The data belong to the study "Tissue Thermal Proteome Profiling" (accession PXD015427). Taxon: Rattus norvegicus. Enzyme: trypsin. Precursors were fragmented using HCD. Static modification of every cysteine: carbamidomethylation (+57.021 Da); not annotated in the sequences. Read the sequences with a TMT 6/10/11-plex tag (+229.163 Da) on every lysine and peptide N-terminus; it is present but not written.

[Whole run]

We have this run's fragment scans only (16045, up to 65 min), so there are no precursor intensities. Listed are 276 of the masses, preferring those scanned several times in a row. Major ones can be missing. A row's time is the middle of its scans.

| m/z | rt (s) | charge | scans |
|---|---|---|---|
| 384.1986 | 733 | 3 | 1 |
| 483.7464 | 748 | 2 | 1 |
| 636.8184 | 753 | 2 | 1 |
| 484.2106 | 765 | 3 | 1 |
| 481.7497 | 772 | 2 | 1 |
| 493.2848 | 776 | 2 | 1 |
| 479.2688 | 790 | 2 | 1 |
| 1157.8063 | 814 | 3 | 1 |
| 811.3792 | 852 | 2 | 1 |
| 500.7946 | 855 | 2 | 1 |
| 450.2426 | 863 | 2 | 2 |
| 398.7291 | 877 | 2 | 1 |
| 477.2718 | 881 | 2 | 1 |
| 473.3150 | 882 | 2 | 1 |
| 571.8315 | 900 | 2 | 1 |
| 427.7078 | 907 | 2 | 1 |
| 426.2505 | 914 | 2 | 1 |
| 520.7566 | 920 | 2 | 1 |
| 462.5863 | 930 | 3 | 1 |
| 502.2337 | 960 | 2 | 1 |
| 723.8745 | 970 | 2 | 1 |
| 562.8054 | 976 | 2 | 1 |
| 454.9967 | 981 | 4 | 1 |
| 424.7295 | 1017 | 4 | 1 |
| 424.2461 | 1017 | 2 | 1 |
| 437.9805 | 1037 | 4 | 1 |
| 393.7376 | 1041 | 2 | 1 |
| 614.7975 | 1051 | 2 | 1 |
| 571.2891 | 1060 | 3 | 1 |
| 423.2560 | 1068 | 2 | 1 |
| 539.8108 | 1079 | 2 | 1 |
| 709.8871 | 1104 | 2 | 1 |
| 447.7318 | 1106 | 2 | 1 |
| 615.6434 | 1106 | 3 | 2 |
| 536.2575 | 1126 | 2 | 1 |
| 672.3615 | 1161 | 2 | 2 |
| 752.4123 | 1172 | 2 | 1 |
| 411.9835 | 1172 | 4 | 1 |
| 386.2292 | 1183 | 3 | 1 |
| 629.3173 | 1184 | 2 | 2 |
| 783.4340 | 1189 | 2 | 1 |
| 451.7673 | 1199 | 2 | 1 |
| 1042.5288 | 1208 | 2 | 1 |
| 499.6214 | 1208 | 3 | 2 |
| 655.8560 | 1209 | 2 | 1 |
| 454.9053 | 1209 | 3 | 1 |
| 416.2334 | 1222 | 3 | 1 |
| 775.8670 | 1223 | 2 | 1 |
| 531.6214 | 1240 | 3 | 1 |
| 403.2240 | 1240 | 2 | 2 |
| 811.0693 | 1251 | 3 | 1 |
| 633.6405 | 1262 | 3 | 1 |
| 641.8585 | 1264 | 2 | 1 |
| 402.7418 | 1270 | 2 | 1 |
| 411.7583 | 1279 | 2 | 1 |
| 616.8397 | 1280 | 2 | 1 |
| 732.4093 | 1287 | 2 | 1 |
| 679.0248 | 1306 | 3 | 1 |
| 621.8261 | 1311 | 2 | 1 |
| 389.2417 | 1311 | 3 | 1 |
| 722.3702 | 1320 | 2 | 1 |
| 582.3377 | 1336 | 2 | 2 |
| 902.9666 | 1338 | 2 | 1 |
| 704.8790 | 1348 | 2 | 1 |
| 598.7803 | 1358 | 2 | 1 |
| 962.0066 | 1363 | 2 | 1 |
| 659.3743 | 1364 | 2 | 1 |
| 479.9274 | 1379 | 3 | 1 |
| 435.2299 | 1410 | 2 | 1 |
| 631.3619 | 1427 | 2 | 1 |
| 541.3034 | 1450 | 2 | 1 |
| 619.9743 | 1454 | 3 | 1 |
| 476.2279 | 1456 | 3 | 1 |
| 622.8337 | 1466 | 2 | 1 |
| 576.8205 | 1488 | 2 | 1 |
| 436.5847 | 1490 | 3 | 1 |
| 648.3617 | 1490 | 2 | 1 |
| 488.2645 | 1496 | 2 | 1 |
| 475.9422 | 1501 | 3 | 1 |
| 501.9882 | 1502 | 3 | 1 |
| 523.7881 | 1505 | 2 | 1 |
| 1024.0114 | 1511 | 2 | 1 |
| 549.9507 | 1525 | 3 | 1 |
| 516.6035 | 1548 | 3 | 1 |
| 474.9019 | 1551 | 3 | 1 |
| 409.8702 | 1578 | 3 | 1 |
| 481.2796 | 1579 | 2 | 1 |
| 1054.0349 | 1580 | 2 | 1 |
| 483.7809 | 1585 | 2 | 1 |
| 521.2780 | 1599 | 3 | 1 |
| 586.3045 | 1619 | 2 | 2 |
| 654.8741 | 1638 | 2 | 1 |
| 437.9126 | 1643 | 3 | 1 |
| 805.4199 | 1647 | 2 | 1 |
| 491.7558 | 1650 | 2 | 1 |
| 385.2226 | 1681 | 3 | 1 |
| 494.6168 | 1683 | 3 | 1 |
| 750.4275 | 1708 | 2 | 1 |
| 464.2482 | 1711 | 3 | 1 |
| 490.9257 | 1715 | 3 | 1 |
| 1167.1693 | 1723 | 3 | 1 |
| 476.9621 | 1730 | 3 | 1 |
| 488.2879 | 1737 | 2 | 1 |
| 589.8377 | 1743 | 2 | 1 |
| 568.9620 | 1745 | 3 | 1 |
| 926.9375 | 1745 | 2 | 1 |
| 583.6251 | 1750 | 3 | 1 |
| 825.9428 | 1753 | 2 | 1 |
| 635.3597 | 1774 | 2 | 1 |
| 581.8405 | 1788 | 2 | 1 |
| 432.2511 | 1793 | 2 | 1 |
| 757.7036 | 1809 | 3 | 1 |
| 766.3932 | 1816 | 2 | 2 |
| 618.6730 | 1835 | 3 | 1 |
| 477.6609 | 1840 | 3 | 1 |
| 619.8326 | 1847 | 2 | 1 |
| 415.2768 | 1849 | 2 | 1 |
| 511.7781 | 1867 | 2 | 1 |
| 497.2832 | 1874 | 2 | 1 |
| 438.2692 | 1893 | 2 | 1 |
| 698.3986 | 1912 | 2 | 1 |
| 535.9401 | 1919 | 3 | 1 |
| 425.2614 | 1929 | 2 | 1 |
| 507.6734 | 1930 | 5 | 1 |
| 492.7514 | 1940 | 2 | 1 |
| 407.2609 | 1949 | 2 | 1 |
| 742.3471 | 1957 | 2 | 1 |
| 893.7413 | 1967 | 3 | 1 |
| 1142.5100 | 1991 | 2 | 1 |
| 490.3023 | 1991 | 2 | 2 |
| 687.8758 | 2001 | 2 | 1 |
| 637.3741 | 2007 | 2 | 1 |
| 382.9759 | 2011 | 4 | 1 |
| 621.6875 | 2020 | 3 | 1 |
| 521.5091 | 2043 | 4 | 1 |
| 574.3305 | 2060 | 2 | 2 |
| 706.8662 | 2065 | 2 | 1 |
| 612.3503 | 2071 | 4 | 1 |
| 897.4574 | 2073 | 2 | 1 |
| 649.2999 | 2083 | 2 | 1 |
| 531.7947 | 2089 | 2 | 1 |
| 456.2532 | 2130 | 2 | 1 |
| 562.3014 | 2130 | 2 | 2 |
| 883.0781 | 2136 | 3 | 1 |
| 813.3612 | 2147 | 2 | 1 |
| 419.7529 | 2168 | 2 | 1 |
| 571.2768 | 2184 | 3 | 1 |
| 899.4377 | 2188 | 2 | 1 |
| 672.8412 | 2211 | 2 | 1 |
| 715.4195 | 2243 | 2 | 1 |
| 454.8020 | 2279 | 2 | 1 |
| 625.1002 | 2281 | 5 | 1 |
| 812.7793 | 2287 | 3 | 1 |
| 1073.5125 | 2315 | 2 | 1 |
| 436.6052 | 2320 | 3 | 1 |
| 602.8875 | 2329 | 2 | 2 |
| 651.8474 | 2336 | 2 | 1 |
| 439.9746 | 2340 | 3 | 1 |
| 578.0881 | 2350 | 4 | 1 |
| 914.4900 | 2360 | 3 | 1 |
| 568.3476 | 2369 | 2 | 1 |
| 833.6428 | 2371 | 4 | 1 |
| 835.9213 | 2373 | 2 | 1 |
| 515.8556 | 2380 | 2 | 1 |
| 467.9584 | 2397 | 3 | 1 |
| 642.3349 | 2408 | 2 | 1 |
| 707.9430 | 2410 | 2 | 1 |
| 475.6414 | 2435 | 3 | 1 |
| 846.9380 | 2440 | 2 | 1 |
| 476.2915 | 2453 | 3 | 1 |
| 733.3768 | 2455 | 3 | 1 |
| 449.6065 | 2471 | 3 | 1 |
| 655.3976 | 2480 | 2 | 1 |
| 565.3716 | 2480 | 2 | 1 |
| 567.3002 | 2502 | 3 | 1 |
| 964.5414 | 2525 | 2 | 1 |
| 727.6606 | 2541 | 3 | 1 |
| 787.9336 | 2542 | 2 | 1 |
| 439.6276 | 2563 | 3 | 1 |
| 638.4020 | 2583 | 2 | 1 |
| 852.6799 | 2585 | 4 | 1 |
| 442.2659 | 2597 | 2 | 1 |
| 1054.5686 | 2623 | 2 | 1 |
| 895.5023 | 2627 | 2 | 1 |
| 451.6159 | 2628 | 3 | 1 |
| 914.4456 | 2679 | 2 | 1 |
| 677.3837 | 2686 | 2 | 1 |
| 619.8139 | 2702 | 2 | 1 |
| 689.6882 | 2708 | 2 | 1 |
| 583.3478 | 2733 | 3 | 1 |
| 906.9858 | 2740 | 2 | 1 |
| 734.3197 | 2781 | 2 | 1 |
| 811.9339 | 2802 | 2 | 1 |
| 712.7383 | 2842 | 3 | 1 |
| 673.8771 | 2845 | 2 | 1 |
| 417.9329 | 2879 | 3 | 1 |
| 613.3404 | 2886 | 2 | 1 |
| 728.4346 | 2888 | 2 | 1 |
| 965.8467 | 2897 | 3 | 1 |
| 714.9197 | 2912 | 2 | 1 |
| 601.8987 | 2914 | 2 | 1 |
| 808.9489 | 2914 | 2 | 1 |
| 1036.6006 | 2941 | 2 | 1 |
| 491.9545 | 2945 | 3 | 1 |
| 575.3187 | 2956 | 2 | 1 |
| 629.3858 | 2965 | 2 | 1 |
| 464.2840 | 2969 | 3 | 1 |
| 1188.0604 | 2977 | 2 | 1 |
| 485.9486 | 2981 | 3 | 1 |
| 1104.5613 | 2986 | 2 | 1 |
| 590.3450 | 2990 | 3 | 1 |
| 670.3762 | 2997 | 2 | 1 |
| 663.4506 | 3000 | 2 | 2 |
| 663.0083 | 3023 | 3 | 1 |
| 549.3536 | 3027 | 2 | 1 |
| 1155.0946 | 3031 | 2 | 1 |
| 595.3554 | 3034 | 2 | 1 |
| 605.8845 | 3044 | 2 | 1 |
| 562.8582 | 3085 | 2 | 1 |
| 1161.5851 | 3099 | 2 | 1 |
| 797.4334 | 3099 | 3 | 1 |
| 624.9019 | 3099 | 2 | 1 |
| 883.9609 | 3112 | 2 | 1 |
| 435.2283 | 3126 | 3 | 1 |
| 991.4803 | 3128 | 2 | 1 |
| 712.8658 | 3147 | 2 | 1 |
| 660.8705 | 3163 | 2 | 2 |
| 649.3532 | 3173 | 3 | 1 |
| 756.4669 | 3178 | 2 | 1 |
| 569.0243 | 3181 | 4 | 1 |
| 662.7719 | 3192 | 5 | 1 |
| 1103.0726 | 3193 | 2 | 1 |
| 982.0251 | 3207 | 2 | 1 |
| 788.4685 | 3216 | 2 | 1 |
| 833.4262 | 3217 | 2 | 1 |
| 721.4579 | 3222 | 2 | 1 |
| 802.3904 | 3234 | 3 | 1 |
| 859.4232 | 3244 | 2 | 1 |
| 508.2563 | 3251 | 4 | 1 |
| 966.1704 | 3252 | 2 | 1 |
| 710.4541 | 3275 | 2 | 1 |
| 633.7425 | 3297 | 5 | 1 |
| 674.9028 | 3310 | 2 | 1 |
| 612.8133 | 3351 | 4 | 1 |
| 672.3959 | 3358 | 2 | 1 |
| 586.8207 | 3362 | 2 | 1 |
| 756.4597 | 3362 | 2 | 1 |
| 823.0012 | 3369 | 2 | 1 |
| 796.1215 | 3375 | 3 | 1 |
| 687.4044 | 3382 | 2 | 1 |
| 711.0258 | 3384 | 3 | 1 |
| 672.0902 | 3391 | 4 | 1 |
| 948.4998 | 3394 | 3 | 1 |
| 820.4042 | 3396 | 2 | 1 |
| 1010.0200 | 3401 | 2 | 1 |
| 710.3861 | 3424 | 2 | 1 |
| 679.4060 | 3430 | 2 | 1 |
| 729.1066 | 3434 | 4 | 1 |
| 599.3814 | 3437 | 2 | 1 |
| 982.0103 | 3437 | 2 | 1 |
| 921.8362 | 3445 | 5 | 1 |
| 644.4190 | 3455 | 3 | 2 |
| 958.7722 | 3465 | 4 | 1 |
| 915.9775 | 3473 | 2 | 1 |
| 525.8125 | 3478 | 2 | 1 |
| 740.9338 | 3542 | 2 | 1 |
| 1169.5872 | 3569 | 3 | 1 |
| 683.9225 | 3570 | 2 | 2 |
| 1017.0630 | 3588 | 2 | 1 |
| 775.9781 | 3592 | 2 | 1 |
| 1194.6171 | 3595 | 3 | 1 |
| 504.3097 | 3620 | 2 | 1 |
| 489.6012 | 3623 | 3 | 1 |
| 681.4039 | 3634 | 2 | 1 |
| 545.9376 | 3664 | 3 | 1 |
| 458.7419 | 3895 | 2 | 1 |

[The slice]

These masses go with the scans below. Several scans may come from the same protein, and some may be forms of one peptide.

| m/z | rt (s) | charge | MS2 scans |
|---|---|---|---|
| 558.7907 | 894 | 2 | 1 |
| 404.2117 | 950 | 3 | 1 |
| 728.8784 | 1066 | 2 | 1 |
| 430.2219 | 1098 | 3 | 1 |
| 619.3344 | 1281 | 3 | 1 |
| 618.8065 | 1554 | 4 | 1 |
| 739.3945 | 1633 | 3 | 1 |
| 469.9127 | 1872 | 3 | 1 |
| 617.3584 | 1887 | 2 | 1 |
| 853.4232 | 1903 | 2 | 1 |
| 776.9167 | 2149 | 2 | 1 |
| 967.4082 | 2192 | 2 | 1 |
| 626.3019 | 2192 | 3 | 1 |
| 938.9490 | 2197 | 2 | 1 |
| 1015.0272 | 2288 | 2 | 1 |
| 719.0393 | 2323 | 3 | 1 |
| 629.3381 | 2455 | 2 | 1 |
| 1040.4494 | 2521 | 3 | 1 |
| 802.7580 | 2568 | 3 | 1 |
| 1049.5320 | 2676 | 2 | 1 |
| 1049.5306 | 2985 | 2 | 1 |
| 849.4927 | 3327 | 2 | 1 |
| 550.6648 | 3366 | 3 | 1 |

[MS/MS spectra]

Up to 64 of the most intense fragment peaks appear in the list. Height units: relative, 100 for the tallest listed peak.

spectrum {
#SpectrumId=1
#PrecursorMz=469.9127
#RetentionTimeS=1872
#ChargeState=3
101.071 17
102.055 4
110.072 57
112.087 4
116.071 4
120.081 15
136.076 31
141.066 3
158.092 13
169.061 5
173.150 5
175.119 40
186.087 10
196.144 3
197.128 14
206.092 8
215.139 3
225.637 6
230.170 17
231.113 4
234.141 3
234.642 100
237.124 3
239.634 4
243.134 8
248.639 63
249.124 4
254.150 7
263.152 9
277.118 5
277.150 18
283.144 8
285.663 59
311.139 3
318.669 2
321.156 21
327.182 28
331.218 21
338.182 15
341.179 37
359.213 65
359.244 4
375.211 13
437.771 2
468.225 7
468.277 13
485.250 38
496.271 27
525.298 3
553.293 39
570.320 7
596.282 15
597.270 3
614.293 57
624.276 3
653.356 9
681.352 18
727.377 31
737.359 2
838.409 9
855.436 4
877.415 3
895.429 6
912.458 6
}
Top candidate: EHGQIEFYR 0.99
Fragment matches: 175.119: y1; 338.182: y2; 485.250: y3; 614.293: y4; 727.377: y5; 855.436: y6; 912.458: y7; 359.213: b1; 496.271: b2; 248.639: b2++; 553.293: b3; 277.150: b3++; 681.352: b4; 341.179: b4++; 158.092: y1-NH3; 321.156: y2-NH3; 468.225: y3-NH3; 596.282: y4-H2O; 597.270: y4-NH3; 838.409: y6-NH3; 895.429: y7-NH3; 239.634: b2-H2O++; 331.218: a1; 468.277: a2; 525.298: a3; 653.356: a4; 186.087: int GQ; 215.139: int IE-CO; 243.134: int IE; 249.124: int EF-CO; 277.118: int EF; 283.144: int FY-CO; 311.139: int FY; 101.071: imm. Q; 102.055: imm. E; 110.072: imm. H; 112.087: imm. R-NH3; 120.081: imm. F; 136.076: imm. Y; 230.170: intact tag

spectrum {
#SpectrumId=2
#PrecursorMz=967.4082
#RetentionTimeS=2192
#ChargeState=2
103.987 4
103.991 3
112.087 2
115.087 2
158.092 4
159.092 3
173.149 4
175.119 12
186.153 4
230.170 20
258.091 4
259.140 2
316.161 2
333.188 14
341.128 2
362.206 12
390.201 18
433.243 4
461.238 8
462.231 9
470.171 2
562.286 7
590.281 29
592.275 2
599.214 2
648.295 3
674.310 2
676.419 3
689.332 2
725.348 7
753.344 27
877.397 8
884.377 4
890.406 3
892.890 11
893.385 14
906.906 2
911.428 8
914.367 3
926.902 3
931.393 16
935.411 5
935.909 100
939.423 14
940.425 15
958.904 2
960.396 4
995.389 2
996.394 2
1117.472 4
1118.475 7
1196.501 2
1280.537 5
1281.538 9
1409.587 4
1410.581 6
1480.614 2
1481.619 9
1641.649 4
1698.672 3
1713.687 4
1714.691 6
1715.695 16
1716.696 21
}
Top candidate: CAEYWPCM(ox)EEGTR 0.99
Fragment matches: 175.119: y1; 333.188: y3; 462.231: y4; 995.389: y8; 390.201: b1; 461.238: b2; 590.281: b3; 753.344: b4; 939.423: b5; 1196.501: b7; 158.092: y1-NH3; 259.140: y2-NH3; 316.161: y3-NH3; 674.310: y6-CH4SO; 931.393: y8-CH4SO; 1117.472: y9-CH4SO; 1280.537: y10-CH4SO; 1409.587: y11-CH4SO; 1480.614: y12-CH4SO; 362.206: a1; 433.243: a2; 562.286: a3; 725.348: a4; 911.428: a5; 935.411: prec-CH4SO++; 112.087: imm. R-NH3; 159.092: imm. W; 230.170: intact tag; 940.425: b5 isotope; 996.394: y8 isotope; 1410.581: y11-CH4SO isotope

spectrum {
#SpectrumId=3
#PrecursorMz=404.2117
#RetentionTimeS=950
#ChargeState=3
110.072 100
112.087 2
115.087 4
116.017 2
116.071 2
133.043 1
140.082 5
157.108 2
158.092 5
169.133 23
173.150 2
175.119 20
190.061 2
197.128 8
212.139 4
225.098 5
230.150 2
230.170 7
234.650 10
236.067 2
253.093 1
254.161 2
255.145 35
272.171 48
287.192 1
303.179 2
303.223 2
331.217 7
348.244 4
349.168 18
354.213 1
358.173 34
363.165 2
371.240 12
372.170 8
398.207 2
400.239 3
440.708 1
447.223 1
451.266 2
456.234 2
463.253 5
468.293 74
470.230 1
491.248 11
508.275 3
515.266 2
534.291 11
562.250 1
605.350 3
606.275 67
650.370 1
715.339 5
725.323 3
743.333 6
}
Top candidate: TCDHPVPR 0.99
Fragment matches: 175.119: y1; 272.171: y2; 371.240: y3; 468.293: y4; 234.650: y4++; 605.350: y5; 303.179: y5++; 440.708: y7++; 331.217: b1; 491.248: b2; 606.275: b3; 743.333: b4; 372.170: b4++; 470.230: b6++; 157.108: y1-H2O; 158.092: y1-NH3; 254.161: y2-H2O; 255.145: y2-NH3; 354.213: y3-NH3; 451.266: y4-NH3; 725.323: b4-H2O; 363.165: b4-H2O++; 303.223: a1; 463.253: a2; 715.339: a4; 398.207: prec-H2O+++; 169.133: int PV-CO; 197.128: int PV; 225.098: int DH-CO; 253.093: int DH; 110.072: imm. H; 112.087: imm. R-NH3; 133.043: imm. C(cam); 230.170: intact tag

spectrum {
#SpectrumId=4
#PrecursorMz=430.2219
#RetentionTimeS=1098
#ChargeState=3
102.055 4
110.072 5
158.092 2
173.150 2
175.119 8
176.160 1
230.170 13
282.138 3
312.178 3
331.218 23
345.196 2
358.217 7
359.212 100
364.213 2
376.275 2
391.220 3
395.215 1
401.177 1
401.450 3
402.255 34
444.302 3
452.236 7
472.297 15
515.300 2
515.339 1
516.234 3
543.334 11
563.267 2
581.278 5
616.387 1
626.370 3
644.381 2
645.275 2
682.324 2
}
Top candidate: ELATEGM(ox)HR 0.99
Fragment matches: 175.119: y1; 312.178: y2; 516.234: y4; 645.275: y5; 359.212: b1; 472.297: b2; 543.334: b3; 644.381: b4; 158.092: y1-NH3; 395.215: y3-CH4SO; 452.236: y4-CH4SO; 581.278: y5-CH4SO; 682.324: y6-CH4SO; 626.370: b4-H2O; 331.218: a1; 444.302: a2; 515.339: a3; 616.387: a4; 102.055: imm. E; 110.072: imm. H; 230.170: intact tag

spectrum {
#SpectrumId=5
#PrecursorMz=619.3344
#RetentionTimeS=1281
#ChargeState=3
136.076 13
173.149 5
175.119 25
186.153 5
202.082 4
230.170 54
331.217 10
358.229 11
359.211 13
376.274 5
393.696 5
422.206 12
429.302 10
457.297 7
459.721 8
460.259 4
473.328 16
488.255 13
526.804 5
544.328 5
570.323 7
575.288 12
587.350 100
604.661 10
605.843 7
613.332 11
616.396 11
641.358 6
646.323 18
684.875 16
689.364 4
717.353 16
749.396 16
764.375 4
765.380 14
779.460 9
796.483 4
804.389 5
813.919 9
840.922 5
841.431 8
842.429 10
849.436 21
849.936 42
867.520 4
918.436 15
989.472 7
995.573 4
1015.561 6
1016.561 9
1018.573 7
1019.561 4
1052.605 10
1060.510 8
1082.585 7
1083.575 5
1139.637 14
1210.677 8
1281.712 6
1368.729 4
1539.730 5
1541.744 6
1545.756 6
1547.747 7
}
Top candidate: EESAASGGAAYTKR 0.99
Fragment matches: 175.119: y1; 796.483: y4; 867.520: y5; 995.573: y7; 1052.605: y8; 526.804: y8++; 1139.637: y9; 570.323: y9++; 1210.677: y10; 605.843: y10++; 1281.712: y11; 641.358: y11++; 1368.729: y12; 684.875: y12++; 749.396: y13++; 359.211: b1; 488.255: b2; 575.288: b3; 646.323: b4; 717.353: b5; 804.389: b6; 918.436: b8; 989.472: b9; 1060.510: b10; 616.396: y3-NH3; 779.460: y4-NH3; 331.217: a1; 460.259: a2; 689.364: a5; 613.332: prec-H2O+++; 202.082: int SGG; 136.076: imm. Y; 230.170: intact tag

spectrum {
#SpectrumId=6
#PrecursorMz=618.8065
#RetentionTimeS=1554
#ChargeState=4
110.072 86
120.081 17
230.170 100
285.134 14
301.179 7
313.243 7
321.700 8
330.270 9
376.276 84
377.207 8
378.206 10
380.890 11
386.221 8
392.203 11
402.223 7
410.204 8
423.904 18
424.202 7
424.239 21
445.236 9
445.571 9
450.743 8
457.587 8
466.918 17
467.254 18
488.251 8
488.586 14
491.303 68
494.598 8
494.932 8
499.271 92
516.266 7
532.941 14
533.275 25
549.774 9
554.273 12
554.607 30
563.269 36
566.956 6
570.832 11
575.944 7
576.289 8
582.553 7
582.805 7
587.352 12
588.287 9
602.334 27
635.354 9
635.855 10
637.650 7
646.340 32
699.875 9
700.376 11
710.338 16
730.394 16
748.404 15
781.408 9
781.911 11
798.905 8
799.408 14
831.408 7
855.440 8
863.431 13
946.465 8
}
Top candidate: M(ox)ADFHKEEM(ox)DEQDK 0.98
Fragment matches: 376.276: y1; 491.303: y2; 748.404: y4; 863.431: y5; 377.207: b1; 563.269: b3; 710.338: b4; 424.202: b5++; 402.223: b6+++; 445.236: b7+++; 488.251: b8+++; 602.334: y3-NH3; 301.179: y3-H2O++; 730.394: y4-H2O; 946.465: y11-H2O++; 499.271: b3-CH4SO; 646.340: b4-CH4SO; 110.072: imm. H; 120.081: imm. F; 230.170: intact tag; 445.571: b7+++ isotope; 488.586: b8+++ isotope

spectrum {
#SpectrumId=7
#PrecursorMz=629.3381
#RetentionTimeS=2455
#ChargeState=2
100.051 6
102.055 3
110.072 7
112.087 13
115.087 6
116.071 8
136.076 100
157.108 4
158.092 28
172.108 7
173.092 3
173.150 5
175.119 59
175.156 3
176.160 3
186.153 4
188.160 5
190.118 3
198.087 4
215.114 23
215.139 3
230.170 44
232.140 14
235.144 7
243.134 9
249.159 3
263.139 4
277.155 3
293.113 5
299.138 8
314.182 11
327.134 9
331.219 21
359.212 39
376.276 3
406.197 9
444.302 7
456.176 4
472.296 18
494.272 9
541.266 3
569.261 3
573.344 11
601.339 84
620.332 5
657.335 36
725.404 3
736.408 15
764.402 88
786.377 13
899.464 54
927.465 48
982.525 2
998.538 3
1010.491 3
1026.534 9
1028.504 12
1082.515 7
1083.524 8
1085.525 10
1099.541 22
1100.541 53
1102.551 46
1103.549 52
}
Top candidate: ELEYYVGR 0.99
Fragment matches: 175.119: y1; 232.140: y2; 494.272: y4; 657.335: y5; 786.377: y6; 899.464: y7; 359.212: b1; 472.296: b2; 601.339: b3; 764.402: b4; 927.465: b5; 1026.534: b6; 157.108: y1-H2O; 158.092: y1-NH3; 215.114: y2-NH3; 314.182: y3-NH3; 331.219: a1; 444.302: a2; 573.344: a3; 736.408: a4; 998.538: a6; 620.332: prec-H2O++; 215.139: int LE-CO; 235.144: int YV-CO; 243.134: int LE; 263.139: int YV; 293.113: int EY; 299.138: int YY-CO; 327.134: int YY; 406.197: int LEY; 456.176: int EYY; 569.261: int LEYY; 102.055: imm. E; 112.087: imm. R-NH3; 136.076: imm. Y; 230.170: intact tag

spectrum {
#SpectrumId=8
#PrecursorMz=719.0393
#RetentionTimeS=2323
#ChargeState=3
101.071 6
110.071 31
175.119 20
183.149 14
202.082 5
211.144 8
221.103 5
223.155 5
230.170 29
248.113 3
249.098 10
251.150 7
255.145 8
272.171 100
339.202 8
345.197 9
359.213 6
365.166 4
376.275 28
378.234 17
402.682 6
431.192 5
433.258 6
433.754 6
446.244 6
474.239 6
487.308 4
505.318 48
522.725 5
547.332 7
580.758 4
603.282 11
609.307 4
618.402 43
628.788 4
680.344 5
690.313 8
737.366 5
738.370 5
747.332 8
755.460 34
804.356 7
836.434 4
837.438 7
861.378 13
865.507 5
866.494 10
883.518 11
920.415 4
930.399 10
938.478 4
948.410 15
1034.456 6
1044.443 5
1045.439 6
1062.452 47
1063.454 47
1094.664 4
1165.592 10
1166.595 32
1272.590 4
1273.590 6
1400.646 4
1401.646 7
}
Top candidate: DEESGGGSNPLQHLEK 0.99
Fragment matches: 376.275: y1; 505.318: y2; 618.402: y3; 755.460: y4; 378.234: y4++; 883.518: y5; 547.332: y7++; 345.197: b1; 474.239: b2; 603.282: b3; 690.313: b4; 747.332: b5; 804.356: b6; 861.378: b7; 948.410: b8; 1062.452: b9; 1272.590: b11; 1400.646: b12; 487.308: y2-H2O; 865.507: y5-H2O; 866.494: y5-NH3; 433.258: y5-H2O++; 433.754: y5-NH3++; 930.399: b8-H2O; 1044.443: b9-H2O; 446.244: a2; 920.415: a8; 1034.456: a9; 183.149: int PL-CO; 202.082: int SN; 211.144: int PL; 223.155: int HL-CO; 251.150: int HL; 339.202: int PLQ; 101.071: imm. Q; 110.071: imm. H; 230.170: intact tag; 1045.439: b9-H2O isotope; 1063.454: b9 isotope; 1273.590: b11 isotope

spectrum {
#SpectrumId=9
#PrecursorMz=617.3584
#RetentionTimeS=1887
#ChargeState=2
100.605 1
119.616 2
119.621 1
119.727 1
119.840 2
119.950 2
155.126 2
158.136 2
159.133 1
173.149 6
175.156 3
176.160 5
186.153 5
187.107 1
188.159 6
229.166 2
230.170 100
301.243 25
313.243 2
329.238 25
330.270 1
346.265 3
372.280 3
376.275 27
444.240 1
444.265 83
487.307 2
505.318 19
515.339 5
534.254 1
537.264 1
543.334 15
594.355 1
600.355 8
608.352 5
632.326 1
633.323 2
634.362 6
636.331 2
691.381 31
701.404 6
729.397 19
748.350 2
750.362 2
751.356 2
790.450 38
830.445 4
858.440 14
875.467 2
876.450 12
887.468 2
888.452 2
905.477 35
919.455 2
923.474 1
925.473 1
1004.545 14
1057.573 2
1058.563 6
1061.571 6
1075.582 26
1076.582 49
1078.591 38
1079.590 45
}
Top candidate: VDVGEEK 0.99
Fragment matches: 376.275: y1; 505.318: y2; 634.362: y3; 691.381: y4; 790.450: y5; 905.477: y6; 329.238: b1; 444.265: b2; 543.334: b3; 600.355: b4; 729.397: b5; 858.440: b6; 487.307: y2-H2O; 887.468: y6-H2O; 888.452: y6-NH3; 444.240: y6-H2O++; 301.243: a1; 515.339: a3; 701.404: a5; 830.445: a6; 608.352: prec-H2O++; 230.170: intact tag

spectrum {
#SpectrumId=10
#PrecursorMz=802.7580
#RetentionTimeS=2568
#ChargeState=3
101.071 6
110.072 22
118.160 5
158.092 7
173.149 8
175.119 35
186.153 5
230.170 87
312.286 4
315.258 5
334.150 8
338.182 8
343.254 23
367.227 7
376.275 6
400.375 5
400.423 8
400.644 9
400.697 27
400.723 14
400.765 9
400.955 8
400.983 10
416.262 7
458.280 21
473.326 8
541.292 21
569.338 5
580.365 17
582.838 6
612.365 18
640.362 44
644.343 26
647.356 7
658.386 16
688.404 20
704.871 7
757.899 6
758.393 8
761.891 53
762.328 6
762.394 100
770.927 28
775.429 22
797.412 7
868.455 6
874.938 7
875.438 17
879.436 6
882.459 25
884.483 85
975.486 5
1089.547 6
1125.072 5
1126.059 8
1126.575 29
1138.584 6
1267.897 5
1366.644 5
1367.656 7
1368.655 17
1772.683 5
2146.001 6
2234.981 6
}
Top candidate: LDADKYENDPELEQIR 0.99
Fragment matches: 175.119: y1; 416.262: y3; 658.386: y5; 884.483: y7; 343.254: b1; 458.280: b2; 644.343: b4; 582.838: b6++; 647.356: b7++; 761.891: b9++; 874.938: b11++; 158.092: y1-NH3; 315.258: a1; 101.071: imm. Q; 230.170: intact tag

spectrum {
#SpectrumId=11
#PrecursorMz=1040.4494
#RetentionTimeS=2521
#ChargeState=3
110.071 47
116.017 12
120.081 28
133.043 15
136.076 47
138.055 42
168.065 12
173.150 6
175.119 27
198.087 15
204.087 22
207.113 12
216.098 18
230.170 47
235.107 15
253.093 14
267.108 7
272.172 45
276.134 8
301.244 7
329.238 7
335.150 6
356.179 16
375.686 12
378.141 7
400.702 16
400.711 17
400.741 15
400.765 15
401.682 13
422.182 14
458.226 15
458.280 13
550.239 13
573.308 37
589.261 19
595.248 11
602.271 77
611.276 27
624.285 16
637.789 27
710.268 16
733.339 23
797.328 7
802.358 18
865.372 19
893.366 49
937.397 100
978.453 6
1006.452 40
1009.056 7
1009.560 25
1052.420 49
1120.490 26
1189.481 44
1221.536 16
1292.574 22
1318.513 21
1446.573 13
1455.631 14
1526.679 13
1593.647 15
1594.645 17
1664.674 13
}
Top candidate: VEDCCLNTAYAFQEHDGGLCQSCR 0.99
Fragment matches: 175.119: y1; 335.150: y2; 422.182: y3; 550.239: y4; 710.268: y5; 937.397: y8; 1052.420: y9; 1189.481: y10; 595.248: y10++; 1318.513: y11; 1446.573: y12; 1593.647: y13; 797.328: y13++; 1664.674: y14; 329.238: b1; 458.280: b2; 573.308: b3; 733.339: b4; 893.366: b5; 1006.452: b6; 1120.490: b7; 1221.536: b8; 1292.574: b9; 1455.631: b10; 1526.679: b11; 267.108: y4-NH3++; 301.244: a1; 865.372: a5; 978.453: a6; 198.087: int NT-H2O; 207.113: int AY-CO; 216.098: int NT; 235.107: int AY; 253.093: int HD; 276.134: int FQ; 110.071: imm. H; 120.081: imm. F; 133.043: imm. C(cam); 136.076: imm. Y; 230.170: intact tag; 1594.645: y13 isotope

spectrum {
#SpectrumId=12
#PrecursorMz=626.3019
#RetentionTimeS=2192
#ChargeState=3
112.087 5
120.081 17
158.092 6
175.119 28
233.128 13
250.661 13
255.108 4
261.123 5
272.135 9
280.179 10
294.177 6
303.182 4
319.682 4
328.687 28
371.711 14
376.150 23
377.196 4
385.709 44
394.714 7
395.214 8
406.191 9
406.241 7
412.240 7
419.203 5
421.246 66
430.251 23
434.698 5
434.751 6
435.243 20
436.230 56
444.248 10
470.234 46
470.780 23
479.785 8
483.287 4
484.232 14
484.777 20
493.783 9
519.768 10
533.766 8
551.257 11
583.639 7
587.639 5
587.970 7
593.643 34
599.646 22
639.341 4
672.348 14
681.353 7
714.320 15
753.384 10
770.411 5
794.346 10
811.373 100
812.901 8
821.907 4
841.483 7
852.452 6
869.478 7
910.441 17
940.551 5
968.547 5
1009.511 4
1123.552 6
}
Top candidate: NRSS(ph)NVVPYDFNR 0.90 or NRS(ph)SNVVPYDFNR 0.10
The site of the modification is ambiguous.
Fragment matches, taking the likeliest candidate: 175.119: y1; 436.230: y3; 551.257: y4; 714.320: y5; 811.373: y6; 406.191: y6++; 910.441: y7; 1009.511: y8; 1123.552: y9; 250.661: b2++; 294.177: b3++; 434.698: b5++; 484.232: b6++; 533.766: b7++; 158.092: y1-NH3; 272.135: y2-NH3; 419.203: y3-NH3; 794.346: y6-NH3; 483.287: b2-NH3; 328.687: b4-H3PO4++; 770.411: b5-H3PO4; 385.709: b5-H3PO4++; 869.478: b6-H3PO4; 435.243: b6-H3PO4++; 968.547: b7-H3PO4; 484.777: b7-H3PO4++; 672.348: b10-H3PO4++; 593.643: prec-H3PO4+++; 233.128: int PY-CO; 261.123: int PY; 376.150: int PYD; 112.087: imm. R-NH3; 120.081: imm. F

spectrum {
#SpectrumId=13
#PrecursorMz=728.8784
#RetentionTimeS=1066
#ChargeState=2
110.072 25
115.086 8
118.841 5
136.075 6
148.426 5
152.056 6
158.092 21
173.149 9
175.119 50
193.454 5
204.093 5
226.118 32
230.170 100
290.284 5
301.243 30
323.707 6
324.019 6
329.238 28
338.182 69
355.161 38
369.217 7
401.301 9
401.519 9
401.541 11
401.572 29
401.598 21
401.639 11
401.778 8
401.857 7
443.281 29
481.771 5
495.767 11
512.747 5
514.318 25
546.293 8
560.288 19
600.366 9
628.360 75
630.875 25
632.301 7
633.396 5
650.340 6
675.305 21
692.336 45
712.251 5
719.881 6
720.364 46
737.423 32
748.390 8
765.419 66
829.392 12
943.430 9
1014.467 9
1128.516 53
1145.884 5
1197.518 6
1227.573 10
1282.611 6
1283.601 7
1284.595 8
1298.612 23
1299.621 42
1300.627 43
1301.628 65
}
Top candidate: VNANHPQEYR 0.99
Fragment matches: 175.119: y1; 338.182: y2; 692.336: y5; 829.392: y6; 943.430: y7; 1014.467: y8; 1128.516: y9; 329.238: b1; 443.281: b2; 514.318: b3; 628.360: b4; 765.419: b5; 495.767: b7++; 560.288: b8++; 158.092: y1-NH3; 675.305: y5-NH3; 748.390: b5-NH3; 301.243: a1; 600.366: a4; 737.423: a5; 720.364: prec-NH3++; 226.118: int PQ; 355.161: int PQE; 110.072: imm. H; 136.075: imm. Y; 230.170: intact tag

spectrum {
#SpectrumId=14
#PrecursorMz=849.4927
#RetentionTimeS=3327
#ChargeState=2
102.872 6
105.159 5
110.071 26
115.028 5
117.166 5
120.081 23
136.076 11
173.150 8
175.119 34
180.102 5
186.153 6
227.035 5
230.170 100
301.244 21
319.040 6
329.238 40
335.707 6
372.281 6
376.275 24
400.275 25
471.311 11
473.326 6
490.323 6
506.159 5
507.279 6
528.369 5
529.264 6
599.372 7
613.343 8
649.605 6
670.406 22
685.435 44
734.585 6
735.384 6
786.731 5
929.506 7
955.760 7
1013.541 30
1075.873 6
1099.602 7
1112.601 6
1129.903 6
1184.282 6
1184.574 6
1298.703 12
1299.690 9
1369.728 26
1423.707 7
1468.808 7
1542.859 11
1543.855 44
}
Top candidate: VAAQAVEDVLNIAR 0.99
Fragment matches: 175.119: y1; 685.435: y6; 929.506: y8; 1099.602: y10; 1298.703: y12; 1369.728: y13; 329.238: b1; 400.275: b2; 471.311: b3; 599.372: b4; 670.406: b5; 1013.541: b8; 1112.601: b9; 301.244: a1; 372.281: a2; 230.170: intact tag

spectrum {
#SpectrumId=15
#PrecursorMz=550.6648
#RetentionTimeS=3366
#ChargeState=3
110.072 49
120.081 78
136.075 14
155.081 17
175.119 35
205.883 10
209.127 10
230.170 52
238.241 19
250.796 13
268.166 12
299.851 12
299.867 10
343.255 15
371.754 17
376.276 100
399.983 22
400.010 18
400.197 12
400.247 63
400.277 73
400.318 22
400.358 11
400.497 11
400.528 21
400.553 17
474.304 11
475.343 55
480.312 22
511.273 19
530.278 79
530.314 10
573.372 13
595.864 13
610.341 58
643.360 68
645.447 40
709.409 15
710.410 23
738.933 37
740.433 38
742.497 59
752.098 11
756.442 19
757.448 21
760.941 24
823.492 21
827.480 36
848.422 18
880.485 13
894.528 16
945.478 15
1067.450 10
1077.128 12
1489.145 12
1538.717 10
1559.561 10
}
Top candidate: GQDLLALVVAQHR as its M+1 isotope 0.99
Fragment matches: 175.119: y1; 511.273: y4; 610.341: y5; 709.409: y6; 530.278: b3; 643.360: b4; 756.442: b5; 827.480: b6; 110.072: imm. H; 230.170: intact tag; 710.410: y6 isotope; 757.448: b5 isotope

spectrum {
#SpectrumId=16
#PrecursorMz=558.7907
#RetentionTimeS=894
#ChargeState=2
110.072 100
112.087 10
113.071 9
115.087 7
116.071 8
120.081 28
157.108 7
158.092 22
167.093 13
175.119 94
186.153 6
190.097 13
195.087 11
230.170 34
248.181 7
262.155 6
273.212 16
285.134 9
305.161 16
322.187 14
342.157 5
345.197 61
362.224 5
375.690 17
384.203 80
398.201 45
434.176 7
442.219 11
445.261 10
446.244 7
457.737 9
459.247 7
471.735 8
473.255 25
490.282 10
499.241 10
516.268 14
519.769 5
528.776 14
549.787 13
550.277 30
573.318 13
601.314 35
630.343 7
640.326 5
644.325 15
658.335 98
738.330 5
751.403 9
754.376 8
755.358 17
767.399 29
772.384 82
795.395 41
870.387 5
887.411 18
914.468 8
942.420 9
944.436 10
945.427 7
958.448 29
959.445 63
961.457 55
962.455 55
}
Top candidate: DQQGHFR 0.99
Fragment matches: 175.119: y1; 322.187: y2; 459.247: y3; 516.268: y4; 644.325: y5; 772.384: y6; 345.197: b1; 473.255: b2; 601.314: b3; 658.335: b4; 795.395: b5; 398.201: b5++; 471.735: b6++; 157.108: y1-H2O; 158.092: y1-NH3; 305.161: y2-NH3; 442.219: y3-NH3; 499.241: y4-NH3; 755.358: y6-NH3; 640.326: b4-H2O; 445.261: a2; 573.318: a3; 630.343: a4; 767.399: a5; 549.787: prec-H2O++; 550.277: prec-NH3++; 167.093: int GH-CO; 195.087: int GH; 285.134: int HF; 342.157: int GHF; 110.072: imm. H; 112.087: imm. R-NH3; 120.081: imm. F; 230.170: intact tag

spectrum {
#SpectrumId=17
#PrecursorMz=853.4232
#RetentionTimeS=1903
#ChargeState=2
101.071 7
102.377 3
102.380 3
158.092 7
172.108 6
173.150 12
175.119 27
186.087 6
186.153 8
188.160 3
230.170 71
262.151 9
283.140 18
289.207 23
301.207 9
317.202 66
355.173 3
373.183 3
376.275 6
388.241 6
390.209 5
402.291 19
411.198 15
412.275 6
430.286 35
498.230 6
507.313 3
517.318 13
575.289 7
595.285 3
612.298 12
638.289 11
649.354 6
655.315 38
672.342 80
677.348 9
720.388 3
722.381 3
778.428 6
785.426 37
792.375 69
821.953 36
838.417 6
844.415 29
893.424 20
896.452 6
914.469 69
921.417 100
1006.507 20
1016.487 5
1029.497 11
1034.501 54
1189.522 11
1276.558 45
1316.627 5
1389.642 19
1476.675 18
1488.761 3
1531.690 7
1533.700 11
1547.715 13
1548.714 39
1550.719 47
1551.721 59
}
Top candidate: SISCDEIPGQQSR 0.99
Fragment matches: 175.119: y1; 262.151: y2; 390.209: y3; 575.289: y5; 672.342: y6; 785.426: y7; 914.469: y8; 1029.497: y9; 1189.522: y10; 1276.558: y11; 1389.642: y12; 317.202: b1; 430.286: b2; 517.318: b3; 677.348: b4; 792.375: b5; 921.417: b6; 1034.501: b7; 1316.627: b10; 158.092: y1-NH3; 373.183: y3-NH3; 655.315: y6-NH3; 896.452: y8-H2O; 412.275: b2-H2O; 1016.487: b7-H2O; 289.207: a1; 402.291: a2; 649.354: a4; 893.424: a6; 1006.507: a7; 844.415: prec-H2O++; 186.087: int GQ; 283.140: int PGQ; 411.198: int PGQQ; 498.230: int PGQQS; 101.071: imm. Q; 230.170: intact tag

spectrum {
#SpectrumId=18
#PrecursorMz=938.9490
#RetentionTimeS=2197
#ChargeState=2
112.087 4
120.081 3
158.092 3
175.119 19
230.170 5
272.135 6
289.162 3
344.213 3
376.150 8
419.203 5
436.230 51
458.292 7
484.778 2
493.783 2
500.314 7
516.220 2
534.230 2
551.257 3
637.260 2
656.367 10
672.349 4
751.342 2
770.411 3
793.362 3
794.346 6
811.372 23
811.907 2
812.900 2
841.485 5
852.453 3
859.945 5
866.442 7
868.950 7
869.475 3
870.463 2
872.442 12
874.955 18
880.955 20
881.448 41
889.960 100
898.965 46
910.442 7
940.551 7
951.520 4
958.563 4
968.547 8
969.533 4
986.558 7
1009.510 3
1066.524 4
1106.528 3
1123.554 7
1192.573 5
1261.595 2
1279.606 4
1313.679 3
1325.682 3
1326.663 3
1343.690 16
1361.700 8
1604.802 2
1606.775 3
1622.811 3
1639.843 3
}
The same neutral mass as scan 12, in a different charge state and at about the same time. Recurring here: scan 12's y1, y3, y4, y6, y7, y8 and y9.
Top candidate: NRSS(ph)NVVPYDFNR 0.90 or NRS(ph)SNVVPYDFNR 0.10
The site of the modification is ambiguous.
Fragment matches, taking the likeliest candidate: 175.119: y1; 289.162: y2; 436.230: y3; 551.257: y4; 811.372: y6; 910.442: y7; 1009.510: y8; 1123.554: y9; 344.213: b1; 500.314: b2; 1066.524: b7; 158.092: y1-NH3; 272.135: y2-NH3; 419.203: y3-NH3; 534.230: y4-NH3; 793.362: y6-H2O; 794.346: y6-NH3; 1106.528: y9-NH3; 1192.573: y10-H3PO4; 637.260: y10-NH3++; 1279.606: y11-H3PO4; 656.367: b4-H3PO4; 770.411: b5-H3PO4; 869.475: b6-H3PO4; 968.547: b7-H3PO4; 484.778: b7-H3PO4++; 1343.690: b10-H3PO4; 672.349: b10-H3PO4++; 1604.802: b12-H3PO4; 889.960: prec-H3PO4++; 376.150: int PYD; 112.087: imm. R-NH3; 120.081: imm. F; 230.170: intact tag

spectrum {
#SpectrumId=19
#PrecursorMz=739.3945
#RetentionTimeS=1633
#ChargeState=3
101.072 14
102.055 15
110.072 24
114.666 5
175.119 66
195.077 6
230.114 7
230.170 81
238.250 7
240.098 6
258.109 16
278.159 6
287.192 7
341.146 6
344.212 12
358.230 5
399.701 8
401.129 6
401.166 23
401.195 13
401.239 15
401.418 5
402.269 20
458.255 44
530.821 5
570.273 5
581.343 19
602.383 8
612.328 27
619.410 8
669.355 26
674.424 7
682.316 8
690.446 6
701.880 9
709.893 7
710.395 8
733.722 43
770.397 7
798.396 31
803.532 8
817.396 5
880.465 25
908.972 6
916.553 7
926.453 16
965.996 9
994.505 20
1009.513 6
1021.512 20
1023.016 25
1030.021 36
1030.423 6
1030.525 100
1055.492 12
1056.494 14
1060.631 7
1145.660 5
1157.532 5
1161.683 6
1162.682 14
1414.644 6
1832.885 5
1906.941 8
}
Top candidate: GGGGPGGEQETQELASKR 0.99
Fragment matches: 175.119: y1; 619.410: y3; 690.446: y4; 803.532: y5; 402.269: y5++; 1060.631: y7; 530.821: y7++; 1161.683: y8; 581.343: y8++; 709.893: y10++; 287.192: b1; 344.212: b2; 401.239: b3; 458.255: b4; 612.328: b6; 669.355: b7; 798.396: b8; 926.453: b9; 1055.492: b10; 602.383: y3-NH3; 770.397: a8; 733.722: prec-NH3+++; 230.114: int TQ; 240.098: int EQ-H2O; 258.109: int EQ; 341.146: int PGGE; 101.072: imm. Q; 102.055: imm. E; 230.170: intact tag; 710.395: y10++ isotope; 1056.494: b10 isotope

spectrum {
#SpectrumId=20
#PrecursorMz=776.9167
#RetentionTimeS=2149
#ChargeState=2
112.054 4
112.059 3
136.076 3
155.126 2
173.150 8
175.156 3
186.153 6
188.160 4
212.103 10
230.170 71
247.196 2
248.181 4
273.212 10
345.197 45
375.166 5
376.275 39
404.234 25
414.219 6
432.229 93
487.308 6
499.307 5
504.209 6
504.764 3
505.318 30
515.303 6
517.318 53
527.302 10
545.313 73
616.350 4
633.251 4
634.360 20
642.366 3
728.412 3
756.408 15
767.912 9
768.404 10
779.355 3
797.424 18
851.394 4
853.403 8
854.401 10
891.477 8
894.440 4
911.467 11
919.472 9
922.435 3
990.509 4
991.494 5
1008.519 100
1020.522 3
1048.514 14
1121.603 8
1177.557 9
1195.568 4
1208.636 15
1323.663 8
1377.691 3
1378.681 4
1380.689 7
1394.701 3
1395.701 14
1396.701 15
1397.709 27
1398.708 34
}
Top candidate: DSLPNYEEK 0.99
Fragment matches: 376.275: y1; 505.318: y2; 634.360: y3; 797.424: y4; 911.467: y5; 1008.519: y6; 504.764: y6++; 1121.603: y7; 1208.636: y8; 345.197: b1; 432.229: b2; 545.313: b3; 642.366: b4; 756.408: b5; 919.472: b6; 1048.514: b7; 1177.557: b8; 487.308: y2-H2O; 616.350: y3-H2O; 894.440: y5-NH3; 990.509: y6-H2O; 991.494: y6-NH3; 414.219: b2-H2O; 527.302: b3-H2O; 404.234: a2; 517.318: a3; 728.412: a5; 891.477: a6; 1020.522: a7; 767.912: prec-H2O++; 768.404: prec-NH3++; 212.103: int PN; 375.166: int PNY; 504.209: int PNYE; 633.251: int PNYEE; 136.076: imm. Y; 230.170: intact tag

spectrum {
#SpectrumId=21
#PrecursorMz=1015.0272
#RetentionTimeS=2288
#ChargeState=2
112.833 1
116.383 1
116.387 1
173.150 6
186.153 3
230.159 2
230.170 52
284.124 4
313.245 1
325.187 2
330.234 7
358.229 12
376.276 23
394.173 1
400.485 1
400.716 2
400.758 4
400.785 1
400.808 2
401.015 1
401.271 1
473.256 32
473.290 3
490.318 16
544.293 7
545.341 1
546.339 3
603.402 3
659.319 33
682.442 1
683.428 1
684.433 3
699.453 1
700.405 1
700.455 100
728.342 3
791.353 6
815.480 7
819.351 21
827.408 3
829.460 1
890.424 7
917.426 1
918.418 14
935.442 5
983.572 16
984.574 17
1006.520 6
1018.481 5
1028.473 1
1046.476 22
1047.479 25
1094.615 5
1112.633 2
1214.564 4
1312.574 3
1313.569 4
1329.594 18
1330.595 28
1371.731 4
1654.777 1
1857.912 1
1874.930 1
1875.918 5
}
Top candidate: QDAN(deam)CVQPADPLNK 0.99
Fragment matches: 376.276: y1; 490.318: y2; 603.402: y3; 700.455: y4; 815.480: y5; 983.572: y7; 358.229: b1; 473.256: b2; 544.293: b3; 659.319: b4; 819.351: b5; 918.418: b6; 1046.476: b7; 1214.564: b9; 1329.594: b10; 473.290: y2-NH3; 682.442: y4-H2O; 683.428: y4-NH3; 827.408: y13-H2O++; 1028.473: b7-H2O; 1312.574: b10-NH3; 330.234: a1; 791.353: a5; 890.424: a6; 1018.481: a7; 1006.520: prec-NH3++; 284.124: int PAD; 325.187: int VQP; 230.170: intact tag; 984.574: y7 isotope; 1047.479: b7 isotope; 1313.569: b10-NH3 isotope; 1330.595: b10 isotope

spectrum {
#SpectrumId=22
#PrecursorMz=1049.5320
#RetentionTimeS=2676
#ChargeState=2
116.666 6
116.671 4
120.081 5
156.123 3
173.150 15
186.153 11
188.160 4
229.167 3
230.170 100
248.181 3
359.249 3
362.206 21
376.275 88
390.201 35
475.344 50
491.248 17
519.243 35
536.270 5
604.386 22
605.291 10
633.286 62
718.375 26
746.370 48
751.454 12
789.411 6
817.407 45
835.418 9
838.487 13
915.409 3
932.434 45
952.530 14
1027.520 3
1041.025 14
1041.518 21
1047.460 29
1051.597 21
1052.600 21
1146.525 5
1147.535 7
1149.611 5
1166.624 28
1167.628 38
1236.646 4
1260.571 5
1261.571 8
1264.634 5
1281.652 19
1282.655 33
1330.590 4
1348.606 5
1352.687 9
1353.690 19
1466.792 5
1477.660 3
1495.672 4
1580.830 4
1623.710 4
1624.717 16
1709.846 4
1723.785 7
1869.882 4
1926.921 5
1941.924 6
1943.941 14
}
Top candidate: CENLAN(deam)DVNSFEVK 0.99
Fragment matches: 376.275: y1; 475.344: y2; 604.386: y3; 751.454: y4; 838.487: y5; 952.530: y6; 1051.597: y7; 1166.624: y8; 1281.652: y9; 1352.687: y10; 390.201: b1; 519.243: b2; 633.286: b3; 746.370: b4; 817.407: b5; 932.434: b6; 1047.460: b7; 1146.525: b8; 1260.571: b9; 1623.710: b12; 359.249: y1-NH3; 1264.634: y9-NH3; 915.409: b6-NH3; 362.206: a1; 491.248: a2; 605.291: a3; 718.375: a4; 789.411: a5; 1041.025: prec-NH3++; 120.081: imm. F; 230.170: intact tag; 1041.518: prec-NH3++ isotope; 1052.600: y7 isotope; 1147.535: b8 isotope; 1167.628: y8 isotope

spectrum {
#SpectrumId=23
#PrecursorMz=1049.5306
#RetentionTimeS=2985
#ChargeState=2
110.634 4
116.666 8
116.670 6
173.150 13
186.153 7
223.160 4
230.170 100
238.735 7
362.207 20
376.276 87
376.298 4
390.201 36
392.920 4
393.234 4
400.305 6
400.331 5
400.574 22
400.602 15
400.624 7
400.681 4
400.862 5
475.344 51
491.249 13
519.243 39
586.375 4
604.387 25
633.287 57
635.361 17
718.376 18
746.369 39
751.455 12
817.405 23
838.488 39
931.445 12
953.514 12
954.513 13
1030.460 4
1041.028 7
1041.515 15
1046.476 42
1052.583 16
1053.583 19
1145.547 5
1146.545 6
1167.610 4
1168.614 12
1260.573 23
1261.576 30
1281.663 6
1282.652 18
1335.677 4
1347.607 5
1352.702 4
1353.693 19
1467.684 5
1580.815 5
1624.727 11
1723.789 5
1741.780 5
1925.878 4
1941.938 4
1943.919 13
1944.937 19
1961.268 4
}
Same precursor as scan 22, but 5 min later. A modification may sit on another residue here, which would move the fragments between the two sites. The peaks in common include that scan's b9, y1, y2, y3, y4, y5, y9 and y10.
Top candidate: CENLANDVN(deam)SFEVK 0.99
Fragment matches: 376.276: y1; 475.344: y2; 604.387: y3; 751.455: y4; 838.488: y5; 953.514: y6; 1052.583: y7; 1167.610: y8; 1281.663: y9; 1352.702: y10; 390.201: b1; 519.243: b2; 633.287: b3; 746.369: b4; 817.405: b5; 931.445: b6; 1046.476: b7; 1145.547: b8; 1260.573: b9; 1347.607: b10; 586.375: y3-H2O; 362.207: a1; 491.249: a2; 718.376: a4; 230.170: intact tag; 954.513: y6 isotope; 1053.583: y7 isotope; 1146.545: b8 isotope; 1261.576: b9 isotope

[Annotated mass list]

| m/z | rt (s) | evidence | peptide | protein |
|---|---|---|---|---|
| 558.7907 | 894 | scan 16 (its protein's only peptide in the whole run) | DQQGHFR | Cd244 (rests on one peptide) |
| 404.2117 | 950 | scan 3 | TCDHPVPR | Cfp |
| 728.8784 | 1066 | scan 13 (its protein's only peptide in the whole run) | VNANHPQEYR | Il6st (rests on one peptide) |
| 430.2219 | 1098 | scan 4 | ELATEGM(ox)HR | Lars1 |
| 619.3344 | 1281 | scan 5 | EESAASGGAAYTKR | Thrap3 |
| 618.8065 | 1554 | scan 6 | M(ox)ADFHKEEM(ox)DEQDK | Thrap3 |
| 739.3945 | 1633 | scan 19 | GGGGPGGEQETQELASKR | Purb |
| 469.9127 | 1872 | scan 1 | EHGQIEFYR | Vps36 |
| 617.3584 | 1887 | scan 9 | VDVGEEK | Cstb |
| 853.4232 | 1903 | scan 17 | SISCDEIPGQQSR | Cfp |
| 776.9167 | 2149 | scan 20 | DSLPNYEEK | Adi1 |
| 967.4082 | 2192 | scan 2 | CAEYWPCM(ox)EEGTR | Ptprc |
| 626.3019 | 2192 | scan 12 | NRSS(ph)NVVPYDFNR (site uncertain) | Ptprc |
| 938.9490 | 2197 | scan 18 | NRSS(ph)NVVPYDFNR (site uncertain) | Ptprc |
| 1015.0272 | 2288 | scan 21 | QDAN(deam)CVQPADPLNK | Ptprc |
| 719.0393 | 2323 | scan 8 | DEESGGGSNPLQHLEK | Copg1 |
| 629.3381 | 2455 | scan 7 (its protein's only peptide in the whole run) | ELEYYVGR | Npc1 (rests on one peptide) |
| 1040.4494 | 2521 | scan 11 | VEDCCLNTAYAFQEHDGGLCQSCR | Cfp |
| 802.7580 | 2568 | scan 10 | LDADKYENDPELEQIR | Adi1 |
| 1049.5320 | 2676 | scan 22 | CENLAN(deam)DVNSFEVK | Ptprc |
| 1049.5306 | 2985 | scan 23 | CENLANDVN(deam)SFEVK | Ptprc |
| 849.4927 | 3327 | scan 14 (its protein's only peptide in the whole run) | VAAQAVEDVLNIAR | Nadk2 (rests on one peptide) |
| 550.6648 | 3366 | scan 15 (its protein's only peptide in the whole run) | GQDLLALVVAQHR as its M+1 isotope | Chd1l (rests on one peptide) |

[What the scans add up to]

- Scans 2, 12, 18, 21, 22 and 23: 4 peptides of Receptor-type tyrosine-protein phosphatase C (Ptprc, P04157). These scans cover residues 403-416, 731-743, 941-953 and 1224-1237 of its 1273 residues.
- Scans 3, 11 and 17: 3 peptides of Complement factor properdin (Cfp, A0ABZ3NNK5). These scans cover residues 77-100, 307-314 and 358-370 of its 493 residues.
- Scans 5 and 6: 2 peptides of Thyroid hormone receptor-associated protein 3 (Thrap3, Q5M7V8). These scans cover residues 334-347 and 419-432 of its 951 residues.
- Scans 10 and 20: 2 peptides of Acireductone dioxygenase (Adi1, Q562C9). These scans cover residues 41-56 and 72-80 of its 179 residues.